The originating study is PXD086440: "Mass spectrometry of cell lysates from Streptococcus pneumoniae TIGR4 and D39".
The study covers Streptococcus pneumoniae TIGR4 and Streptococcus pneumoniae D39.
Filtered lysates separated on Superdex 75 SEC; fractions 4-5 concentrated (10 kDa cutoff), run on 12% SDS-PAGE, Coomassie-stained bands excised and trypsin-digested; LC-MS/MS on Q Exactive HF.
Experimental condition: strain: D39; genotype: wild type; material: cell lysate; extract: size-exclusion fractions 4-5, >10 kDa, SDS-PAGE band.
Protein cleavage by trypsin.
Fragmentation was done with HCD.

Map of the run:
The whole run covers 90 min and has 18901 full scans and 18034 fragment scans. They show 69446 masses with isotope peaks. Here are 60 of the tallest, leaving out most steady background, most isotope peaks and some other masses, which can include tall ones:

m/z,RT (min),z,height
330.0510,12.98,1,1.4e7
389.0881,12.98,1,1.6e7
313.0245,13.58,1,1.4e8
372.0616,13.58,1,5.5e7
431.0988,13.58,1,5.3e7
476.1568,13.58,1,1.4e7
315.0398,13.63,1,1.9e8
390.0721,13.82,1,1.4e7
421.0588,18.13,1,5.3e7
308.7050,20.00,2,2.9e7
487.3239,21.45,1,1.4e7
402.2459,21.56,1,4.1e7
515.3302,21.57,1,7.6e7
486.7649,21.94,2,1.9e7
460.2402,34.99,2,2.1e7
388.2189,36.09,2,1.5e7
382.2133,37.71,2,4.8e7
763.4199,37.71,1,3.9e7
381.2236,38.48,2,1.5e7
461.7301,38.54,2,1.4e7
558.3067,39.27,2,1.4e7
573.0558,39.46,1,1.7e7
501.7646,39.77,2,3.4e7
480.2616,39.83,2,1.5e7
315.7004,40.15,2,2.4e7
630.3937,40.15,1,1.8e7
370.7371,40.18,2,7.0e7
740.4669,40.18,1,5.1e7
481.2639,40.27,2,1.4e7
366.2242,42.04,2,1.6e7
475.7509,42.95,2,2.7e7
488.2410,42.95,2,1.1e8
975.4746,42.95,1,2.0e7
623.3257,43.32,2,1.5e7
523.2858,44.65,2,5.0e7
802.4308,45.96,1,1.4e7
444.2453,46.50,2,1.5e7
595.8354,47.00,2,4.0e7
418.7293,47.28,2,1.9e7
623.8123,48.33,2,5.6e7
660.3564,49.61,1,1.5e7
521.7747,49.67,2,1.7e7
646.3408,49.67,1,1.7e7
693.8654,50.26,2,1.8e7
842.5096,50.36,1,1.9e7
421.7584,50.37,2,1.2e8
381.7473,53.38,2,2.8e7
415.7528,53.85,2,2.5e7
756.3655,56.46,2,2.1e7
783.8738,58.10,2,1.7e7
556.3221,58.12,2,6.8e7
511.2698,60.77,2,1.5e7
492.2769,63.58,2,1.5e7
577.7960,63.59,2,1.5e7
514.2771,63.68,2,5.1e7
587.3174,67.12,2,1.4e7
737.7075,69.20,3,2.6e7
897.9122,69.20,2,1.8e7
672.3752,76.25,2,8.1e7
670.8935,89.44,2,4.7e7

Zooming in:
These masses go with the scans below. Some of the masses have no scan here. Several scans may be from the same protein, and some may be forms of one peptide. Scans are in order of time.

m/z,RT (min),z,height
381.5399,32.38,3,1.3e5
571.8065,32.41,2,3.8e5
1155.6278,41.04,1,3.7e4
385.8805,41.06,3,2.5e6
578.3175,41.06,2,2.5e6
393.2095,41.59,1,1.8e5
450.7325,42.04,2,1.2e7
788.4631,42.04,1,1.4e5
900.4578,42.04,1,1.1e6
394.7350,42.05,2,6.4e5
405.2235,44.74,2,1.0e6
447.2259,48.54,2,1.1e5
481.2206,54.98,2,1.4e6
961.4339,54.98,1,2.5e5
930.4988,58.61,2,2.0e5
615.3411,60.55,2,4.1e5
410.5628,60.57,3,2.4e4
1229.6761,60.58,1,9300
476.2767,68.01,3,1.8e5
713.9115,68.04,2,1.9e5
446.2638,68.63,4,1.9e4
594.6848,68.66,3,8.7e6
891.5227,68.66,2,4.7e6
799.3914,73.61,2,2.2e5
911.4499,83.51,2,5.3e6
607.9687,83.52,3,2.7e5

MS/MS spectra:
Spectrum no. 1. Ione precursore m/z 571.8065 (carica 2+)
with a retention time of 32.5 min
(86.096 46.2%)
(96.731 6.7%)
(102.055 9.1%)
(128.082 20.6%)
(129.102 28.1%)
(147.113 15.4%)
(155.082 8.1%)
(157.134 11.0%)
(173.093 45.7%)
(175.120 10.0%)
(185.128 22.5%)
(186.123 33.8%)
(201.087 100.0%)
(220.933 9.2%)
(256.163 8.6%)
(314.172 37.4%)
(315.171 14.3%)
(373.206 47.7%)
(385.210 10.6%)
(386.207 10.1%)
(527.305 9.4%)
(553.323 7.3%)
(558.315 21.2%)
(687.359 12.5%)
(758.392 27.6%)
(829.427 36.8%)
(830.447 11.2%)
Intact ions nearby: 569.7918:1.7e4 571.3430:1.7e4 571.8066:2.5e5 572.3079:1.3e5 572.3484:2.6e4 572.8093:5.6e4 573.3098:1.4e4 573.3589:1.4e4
Best match: AELAAEGKPEK, probability 99%
From: Elongation factor Ts (tsf, Q04HW4)
Explained peaks:
201.087,b2
373.206,y3
86.096,L/I immonium
173.093,a2
314.172,b3
829.427,y8
186.123,int GK
129.102,y1-H2O
758.392,y7
185.128,int LA
558.315,y5
147.113,y1
687.359,y6
157.134,int LA-CO
385.210,b4
102.055,E immonium
256.163,int LAA

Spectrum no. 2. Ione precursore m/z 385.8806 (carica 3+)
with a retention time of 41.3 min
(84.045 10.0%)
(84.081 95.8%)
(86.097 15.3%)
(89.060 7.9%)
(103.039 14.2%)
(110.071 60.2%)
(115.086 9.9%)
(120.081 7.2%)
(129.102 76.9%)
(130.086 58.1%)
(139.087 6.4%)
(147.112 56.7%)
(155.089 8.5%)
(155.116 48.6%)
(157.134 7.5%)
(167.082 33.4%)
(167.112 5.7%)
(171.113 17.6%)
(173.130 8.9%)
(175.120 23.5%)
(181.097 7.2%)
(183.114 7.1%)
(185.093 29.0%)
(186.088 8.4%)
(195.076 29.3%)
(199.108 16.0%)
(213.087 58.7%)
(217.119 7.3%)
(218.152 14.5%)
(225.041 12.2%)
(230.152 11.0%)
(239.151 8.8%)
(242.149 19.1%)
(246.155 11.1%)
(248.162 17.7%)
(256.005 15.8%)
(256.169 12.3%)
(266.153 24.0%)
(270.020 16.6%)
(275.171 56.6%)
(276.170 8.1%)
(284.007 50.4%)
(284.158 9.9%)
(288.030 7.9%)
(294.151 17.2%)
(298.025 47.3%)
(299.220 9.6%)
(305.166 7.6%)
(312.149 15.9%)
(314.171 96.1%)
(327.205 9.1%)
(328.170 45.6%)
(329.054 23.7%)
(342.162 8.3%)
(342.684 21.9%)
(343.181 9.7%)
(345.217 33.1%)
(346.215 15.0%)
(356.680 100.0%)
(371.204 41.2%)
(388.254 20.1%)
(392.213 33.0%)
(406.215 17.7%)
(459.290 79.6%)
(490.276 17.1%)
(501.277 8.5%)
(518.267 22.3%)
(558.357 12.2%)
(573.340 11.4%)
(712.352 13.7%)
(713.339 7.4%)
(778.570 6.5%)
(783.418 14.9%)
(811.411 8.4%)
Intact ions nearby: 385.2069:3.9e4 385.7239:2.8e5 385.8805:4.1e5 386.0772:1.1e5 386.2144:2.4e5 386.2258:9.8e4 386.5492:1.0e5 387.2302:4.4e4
Best match: VRDFHGVPTK, probability 99%
From: Large ribosomal subunit protein uL5 (rplE, Q04MM4)
Explained peaks:
356.680,b6++
84.081,K-NH3 immonium
129.102,y1-H2O
110.071,H immonium
130.086,y1-NH3
147.112,y1
328.170,b5++
371.204,b3
345.217,y3
518.267,b4
242.149,y5-H2O++
248.162,y2
406.215,b7++
490.276,a4
712.352,b6
230.152,y2-H2O
327.205,y3-H2O
239.151,b2-NH3
811.411,b7
120.081,b2-NH3++

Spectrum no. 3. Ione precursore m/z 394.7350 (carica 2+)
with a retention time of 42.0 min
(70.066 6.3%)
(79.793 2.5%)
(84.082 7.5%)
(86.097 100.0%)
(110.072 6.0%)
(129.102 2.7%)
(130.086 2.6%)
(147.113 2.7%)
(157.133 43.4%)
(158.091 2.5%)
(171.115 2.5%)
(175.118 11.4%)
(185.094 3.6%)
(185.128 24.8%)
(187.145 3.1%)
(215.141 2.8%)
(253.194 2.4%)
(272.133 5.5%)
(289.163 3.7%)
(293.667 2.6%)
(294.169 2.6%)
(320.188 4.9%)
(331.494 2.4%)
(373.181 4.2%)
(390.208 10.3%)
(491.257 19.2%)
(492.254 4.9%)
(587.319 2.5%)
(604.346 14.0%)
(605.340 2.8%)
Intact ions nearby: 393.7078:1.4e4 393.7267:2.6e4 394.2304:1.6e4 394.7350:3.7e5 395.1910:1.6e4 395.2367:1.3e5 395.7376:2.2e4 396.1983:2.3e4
Best match: LALTTNR, probability 99%
From: Tributyrin esterase (estA, A0A0H2ZPC1)
Explained peaks:
86.097,L/I immonium
157.133,a2
185.128,b2
491.257,y4
604.346,y5
175.118,y1
390.208,y3
272.133,y2-NH3
373.181,y3-NH3
289.163,y2
293.667,y5-H2O++
158.091,y1-NH3
587.319,y5-NH3

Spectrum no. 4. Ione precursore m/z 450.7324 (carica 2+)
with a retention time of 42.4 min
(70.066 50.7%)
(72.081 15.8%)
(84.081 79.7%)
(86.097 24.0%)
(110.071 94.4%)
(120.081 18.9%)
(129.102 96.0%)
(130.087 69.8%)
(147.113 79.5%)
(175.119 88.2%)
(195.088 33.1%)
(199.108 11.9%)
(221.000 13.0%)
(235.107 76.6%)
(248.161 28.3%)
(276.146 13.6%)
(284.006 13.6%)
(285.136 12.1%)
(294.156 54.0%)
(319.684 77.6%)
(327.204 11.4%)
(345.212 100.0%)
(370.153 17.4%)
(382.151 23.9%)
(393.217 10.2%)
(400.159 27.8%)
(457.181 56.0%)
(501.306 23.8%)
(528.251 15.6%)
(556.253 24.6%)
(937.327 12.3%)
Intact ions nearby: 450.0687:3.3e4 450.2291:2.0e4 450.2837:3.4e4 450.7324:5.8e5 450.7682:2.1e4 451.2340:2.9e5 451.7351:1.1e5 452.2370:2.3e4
Relative to scan 2, the neutral mass is about 255.17 Da lighter. Shared peaks include that scan's y1, y2 and y3. Shifted by that mass: scan 2's b6 to 457.181 (b4 here), b7 to 556.253 (b5 here).
Best match: DFHGVPTK, probability 99%
From: Large ribosomal subunit protein uL5 (rplE, Q04MM4)
Explained peaks:
345.212,y3
129.102,y1-H2O
110.071,H immonium
84.081,K-NH3 immonium
147.113,y1
319.684,y6++
235.107,a2
130.087,y1-NH3
457.181,b4
294.156,int HGV
70.066,P immonium
195.088,int HG
248.161,y2
400.159,b3
556.253,b5
382.151,b3-H2O
501.306,y5
120.081,F immonium
72.081,V immonium
528.251,a5
285.136,int FH
199.108,int PT
327.204,y3-H2O
393.217,y7++

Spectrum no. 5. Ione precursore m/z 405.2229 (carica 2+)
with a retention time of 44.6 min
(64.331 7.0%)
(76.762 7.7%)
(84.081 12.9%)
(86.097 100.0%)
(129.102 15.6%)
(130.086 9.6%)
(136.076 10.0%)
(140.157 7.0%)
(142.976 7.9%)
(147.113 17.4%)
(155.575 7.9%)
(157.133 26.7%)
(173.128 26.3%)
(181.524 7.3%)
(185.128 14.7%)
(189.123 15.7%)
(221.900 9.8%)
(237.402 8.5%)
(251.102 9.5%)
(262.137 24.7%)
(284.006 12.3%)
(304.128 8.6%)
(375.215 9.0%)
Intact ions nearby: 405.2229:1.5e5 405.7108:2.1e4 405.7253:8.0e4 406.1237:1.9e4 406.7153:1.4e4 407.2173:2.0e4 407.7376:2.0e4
Best match: no confident match

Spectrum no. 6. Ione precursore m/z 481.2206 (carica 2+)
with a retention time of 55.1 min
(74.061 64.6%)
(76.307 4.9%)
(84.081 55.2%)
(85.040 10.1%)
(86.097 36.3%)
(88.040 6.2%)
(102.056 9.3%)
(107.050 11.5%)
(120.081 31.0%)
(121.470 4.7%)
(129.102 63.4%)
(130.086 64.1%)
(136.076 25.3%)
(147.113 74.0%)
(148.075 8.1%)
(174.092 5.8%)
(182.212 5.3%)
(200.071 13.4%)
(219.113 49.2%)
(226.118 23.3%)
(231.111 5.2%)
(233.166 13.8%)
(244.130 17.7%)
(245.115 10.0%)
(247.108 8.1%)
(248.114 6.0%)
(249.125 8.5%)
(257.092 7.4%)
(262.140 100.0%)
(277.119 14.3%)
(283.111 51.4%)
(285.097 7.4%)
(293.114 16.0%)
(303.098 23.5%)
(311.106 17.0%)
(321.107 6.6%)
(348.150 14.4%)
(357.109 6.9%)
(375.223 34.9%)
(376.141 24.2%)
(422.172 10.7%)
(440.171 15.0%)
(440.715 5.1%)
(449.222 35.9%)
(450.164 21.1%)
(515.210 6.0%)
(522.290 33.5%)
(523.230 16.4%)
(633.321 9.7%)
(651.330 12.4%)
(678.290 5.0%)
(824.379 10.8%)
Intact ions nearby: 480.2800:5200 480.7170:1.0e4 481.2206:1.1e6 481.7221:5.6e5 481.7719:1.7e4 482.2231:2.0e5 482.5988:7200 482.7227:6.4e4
Best match: M[Oxidation]YEFLDK, probability 99%
From: Large ribosomal subunit protein uL5 (rplE, Q04MM4)
Explained peaks:
262.140,y2
147.113,y1
130.086,y1-NH3
129.102,y1-H2O
84.081,K-NH3 immonium
283.111,a2
86.097,L/I immonium
449.222,precursor-CH4SO++
375.223,y3
522.290,y4
120.081,F immonium
136.076,Y immonium
244.130,y2-H2O
311.106,b2
293.114,int YE
277.119,int EF
651.330,y5
245.115,y2-NH3
633.321,y5-H2O
102.056,E immonium
249.125,int EF-CO
247.108,b2-CH4SO
88.040,D immonium

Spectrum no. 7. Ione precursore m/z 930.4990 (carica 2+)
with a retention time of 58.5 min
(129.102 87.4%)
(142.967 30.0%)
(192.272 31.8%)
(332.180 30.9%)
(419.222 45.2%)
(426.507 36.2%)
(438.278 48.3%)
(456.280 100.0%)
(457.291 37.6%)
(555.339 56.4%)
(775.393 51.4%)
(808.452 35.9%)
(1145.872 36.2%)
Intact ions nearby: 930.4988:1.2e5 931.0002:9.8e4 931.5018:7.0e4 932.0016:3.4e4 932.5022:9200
Best match: VDKIVLNM[Oxidation]GVGEAVSNAK, probability 60%
From: Large ribosomal subunit protein uL5 (rplE, Q04MM4), if the peptide is right
Explained peaks:
456.280,b4
129.102,y1-H2O
555.339,b5
775.393,y8
438.278,b4-H2O
419.222,y4

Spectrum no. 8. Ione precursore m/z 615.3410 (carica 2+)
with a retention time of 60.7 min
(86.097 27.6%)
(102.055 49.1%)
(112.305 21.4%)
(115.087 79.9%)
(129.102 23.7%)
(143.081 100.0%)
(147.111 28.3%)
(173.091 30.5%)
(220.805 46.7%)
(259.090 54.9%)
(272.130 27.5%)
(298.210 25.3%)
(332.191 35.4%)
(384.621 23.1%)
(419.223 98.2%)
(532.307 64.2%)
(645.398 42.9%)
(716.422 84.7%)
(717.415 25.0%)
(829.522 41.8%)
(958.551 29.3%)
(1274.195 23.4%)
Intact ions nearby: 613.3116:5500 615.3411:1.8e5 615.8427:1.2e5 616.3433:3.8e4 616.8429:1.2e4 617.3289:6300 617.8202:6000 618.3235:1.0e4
Best match: AAEELALISGQK, probability 99%
From: Large ribosomal subunit protein uL5 (rplE, Q04MM4)
Explained peaks:
143.081,b2
419.223,y4
716.422,y7
115.087,a2
532.307,y5
259.090,int EE
102.055,E immonium
645.398,y6
829.522,y8
332.191,y3
958.551,y9
147.111,y1
86.097,L/I immonium
298.210,int LAL
129.102,y1-H2O

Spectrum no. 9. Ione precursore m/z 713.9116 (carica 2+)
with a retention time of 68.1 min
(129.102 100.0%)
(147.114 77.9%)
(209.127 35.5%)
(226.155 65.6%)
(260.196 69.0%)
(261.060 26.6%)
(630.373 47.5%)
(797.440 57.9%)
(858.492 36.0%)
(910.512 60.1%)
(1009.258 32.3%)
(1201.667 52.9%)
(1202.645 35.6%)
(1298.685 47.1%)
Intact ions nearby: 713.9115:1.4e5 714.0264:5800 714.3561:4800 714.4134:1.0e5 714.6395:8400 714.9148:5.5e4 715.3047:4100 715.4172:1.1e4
Best match: KPTELEVLQEIK, probability 99%
From: Large-conductance mechanosensitive channel (mscL, A0A0H2UPY7)
Explained peaks:
129.102,y1-H2O
147.114,y1
260.196,y2
226.155,b2
910.512,b8
797.440,b7
1201.667,y10
630.373,y5
858.492,y7
209.127,b2-NH3

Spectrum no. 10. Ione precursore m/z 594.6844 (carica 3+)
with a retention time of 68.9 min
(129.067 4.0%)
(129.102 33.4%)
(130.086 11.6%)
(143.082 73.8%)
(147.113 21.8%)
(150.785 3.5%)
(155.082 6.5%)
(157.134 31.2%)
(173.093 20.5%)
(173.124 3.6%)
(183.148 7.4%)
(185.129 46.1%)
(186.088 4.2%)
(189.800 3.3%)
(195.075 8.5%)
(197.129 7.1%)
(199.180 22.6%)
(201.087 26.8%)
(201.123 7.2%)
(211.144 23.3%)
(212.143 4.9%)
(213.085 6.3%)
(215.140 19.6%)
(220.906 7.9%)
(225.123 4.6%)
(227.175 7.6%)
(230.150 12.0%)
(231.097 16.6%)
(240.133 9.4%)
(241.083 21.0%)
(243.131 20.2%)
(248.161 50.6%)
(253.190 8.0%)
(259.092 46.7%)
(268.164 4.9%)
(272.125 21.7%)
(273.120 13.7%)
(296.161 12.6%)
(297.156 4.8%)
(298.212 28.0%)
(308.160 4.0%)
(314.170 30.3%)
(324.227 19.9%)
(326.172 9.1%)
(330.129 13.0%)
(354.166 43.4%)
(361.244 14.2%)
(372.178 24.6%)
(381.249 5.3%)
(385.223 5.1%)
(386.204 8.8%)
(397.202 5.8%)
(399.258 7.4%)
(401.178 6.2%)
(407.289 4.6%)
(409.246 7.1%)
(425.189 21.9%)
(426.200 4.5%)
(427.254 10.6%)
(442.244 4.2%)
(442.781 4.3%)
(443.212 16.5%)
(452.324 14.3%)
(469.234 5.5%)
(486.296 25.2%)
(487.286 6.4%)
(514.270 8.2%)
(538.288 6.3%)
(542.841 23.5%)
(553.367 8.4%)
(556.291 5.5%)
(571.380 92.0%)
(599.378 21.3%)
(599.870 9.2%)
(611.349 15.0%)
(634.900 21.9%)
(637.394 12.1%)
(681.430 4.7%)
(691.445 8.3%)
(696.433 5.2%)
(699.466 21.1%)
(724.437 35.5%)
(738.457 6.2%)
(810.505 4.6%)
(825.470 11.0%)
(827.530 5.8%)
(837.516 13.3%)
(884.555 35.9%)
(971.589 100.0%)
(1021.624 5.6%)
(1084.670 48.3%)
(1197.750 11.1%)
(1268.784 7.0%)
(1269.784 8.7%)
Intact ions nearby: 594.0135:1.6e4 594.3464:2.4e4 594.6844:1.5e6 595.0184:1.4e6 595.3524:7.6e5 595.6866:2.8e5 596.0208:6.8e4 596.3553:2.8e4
Against scan 8, this peptide measures about 552.36 Da heavier. Recurring here: that scan's b2 and y1. Shifted by that mass: that scan's y3 to 884.555 (y8 here), y4 to 971.589 (y9 here), y5 to 1084.670 (y10 here), y6 to 1197.750 (y11 here), y7 to 1268.784 (y12 here).
Best match: AAEELALISGQKPLITK, probability 99%
From: Large ribosomal subunit protein uL5 (rplE, Q04MM4)
Explained peaks:
971.589,y9
571.380,y5
143.082,b2
248.161,y2
1084.670,y10
259.092,int EE
185.129,int LA
354.166,int EEL-H2O
884.555,y8
129.102,y1-H2O
157.134,int LA-CO
314.170,int ELA
298.212,int LAL
201.087,int AE
486.296,y9++
372.178,int EEL
542.841,y10++
211.144,int PL
199.180,int LI-CO
634.900,y12++
147.113,y1
272.125,b3
599.378,y11++
241.083,int EE-H2O
173.093,int AE-CO
324.227,int PLI
215.140,int IT
231.097,int EE-CO
443.212,int AEEL
452.324,int KPLI
361.244,y3
273.120,int SGQ
330.129,int AEE
296.161,int ELA-H2O
230.150,y2-H2O
130.086,y1-NH3
1197.750,y11
427.254,int ELAL
386.204,int ISGQ
1269.784,y12 13C
553.367,y5-H2O
691.445,y13++
227.175,int LI
183.148,int PL-CO
201.123,int IS
197.129,int IT-H2O
1268.784,y12
827.530,y7
810.505,y7-NH3
442.781,y8++
186.088,int GQ

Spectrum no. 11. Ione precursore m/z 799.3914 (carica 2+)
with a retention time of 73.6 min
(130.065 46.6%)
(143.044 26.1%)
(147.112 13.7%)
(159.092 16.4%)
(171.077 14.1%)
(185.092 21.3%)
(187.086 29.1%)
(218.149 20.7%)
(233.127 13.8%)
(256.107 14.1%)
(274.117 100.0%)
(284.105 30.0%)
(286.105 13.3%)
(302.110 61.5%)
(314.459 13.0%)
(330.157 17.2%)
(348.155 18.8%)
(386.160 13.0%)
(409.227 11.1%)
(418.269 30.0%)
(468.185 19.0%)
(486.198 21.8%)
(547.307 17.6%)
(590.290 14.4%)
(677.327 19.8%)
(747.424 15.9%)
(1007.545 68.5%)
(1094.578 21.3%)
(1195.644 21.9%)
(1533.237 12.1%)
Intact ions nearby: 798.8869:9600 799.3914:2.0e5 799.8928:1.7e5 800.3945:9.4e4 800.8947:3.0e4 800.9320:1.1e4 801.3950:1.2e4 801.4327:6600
Best match: DWTTSPYSLESLAK, probability 99%
From: Tributyrin esterase (estA, A0A0H2ZPC1)
Explained peaks:
274.117,a2
1007.545,y9
302.110,b2
284.105,b2-H2O
418.269,y4
1195.644,y11
486.198,b4-H2O
185.092,int SP
1094.578,y10
218.149,y2
348.155,int SPY
547.307,y5
159.092,W immonium
747.424,y7
147.112,y1

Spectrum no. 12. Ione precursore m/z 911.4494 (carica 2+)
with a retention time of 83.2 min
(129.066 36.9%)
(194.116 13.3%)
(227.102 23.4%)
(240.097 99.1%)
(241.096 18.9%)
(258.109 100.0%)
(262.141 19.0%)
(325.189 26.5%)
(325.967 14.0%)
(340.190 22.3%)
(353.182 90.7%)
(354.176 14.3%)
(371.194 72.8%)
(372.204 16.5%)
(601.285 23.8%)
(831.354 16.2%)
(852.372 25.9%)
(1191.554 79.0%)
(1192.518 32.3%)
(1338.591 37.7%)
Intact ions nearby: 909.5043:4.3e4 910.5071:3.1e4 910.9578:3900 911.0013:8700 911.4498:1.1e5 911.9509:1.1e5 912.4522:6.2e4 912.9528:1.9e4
Best match: EQLIFPEINFDDVDK, probability 90%
From: Large ribosomal subunit protein uL5 (rplE, Q04MM4)
Explained peaks:
258.109,b2
240.097,b2-H2O
353.182,b3-H2O
1191.554,y10
371.194,b3
852.372,y7
227.102,int PE
340.190,int PEI
262.141,y2

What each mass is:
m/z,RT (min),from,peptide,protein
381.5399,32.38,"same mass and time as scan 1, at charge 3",AELAAEGKPEK,tsf
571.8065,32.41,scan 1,AELAAEGKPEK,tsf
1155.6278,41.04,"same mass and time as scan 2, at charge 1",VRDFHGVPTK,rplE
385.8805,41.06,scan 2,VRDFHGVPTK,rplE
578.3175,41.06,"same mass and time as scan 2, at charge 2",VRDFHGVPTK,rplE
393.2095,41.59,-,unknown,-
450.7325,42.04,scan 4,DFHGVPTK,rplE
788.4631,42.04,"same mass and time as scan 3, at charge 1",LALTTNR,estA
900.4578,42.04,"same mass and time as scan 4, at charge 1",DFHGVPTK,rplE
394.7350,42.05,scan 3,LALTTNR,estA
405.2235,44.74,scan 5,unknown,-
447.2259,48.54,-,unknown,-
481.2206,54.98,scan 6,M[Oxidation]YEFLDK,rplE
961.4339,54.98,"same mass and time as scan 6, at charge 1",M[Oxidation]YEFLDK,rplE
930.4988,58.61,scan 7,VDKIVLNM[Oxidation]GVGEAVSNAK (uncertain),"rplE, if the peptide is right"
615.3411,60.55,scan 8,AAEELALISGQK,rplE
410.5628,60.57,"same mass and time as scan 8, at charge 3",AAEELALISGQK,rplE
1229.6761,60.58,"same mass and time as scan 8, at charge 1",AAEELALISGQK,rplE
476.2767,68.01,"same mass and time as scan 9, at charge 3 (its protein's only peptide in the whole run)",KPTELEVLQEIK,mscL (rests on one peptide)
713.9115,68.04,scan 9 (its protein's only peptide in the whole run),KPTELEVLQEIK,mscL (rests on one peptide)
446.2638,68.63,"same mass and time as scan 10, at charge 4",AAEELALISGQKPLITK,rplE
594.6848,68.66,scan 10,AAEELALISGQKPLITK,rplE
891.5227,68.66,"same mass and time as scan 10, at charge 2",AAEELALISGQKPLITK,rplE
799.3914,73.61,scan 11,DWTTSPYSLESLAK,estA
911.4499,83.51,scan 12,EQLIFPEINFDDVDK,rplE
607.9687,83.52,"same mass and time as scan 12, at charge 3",EQLIFPEINFDDVDK,rplE

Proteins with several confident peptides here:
- Scans 2, 4, 6, 8, 10 and 12: 6 peptides of Large ribosomal subunit protein uL5 (rplE, Q04MM4). These scans cover residues 54-70, 97-103, 112-121 and 135-149 of its 180 residues. Scan 7 may belong here too.
- Scans 3 and 11: 2 peptides of Tributyrin esterase (estA, A0A0H2ZPC1). These scans cover residues 130-136 and 174-187 of its 259 residues.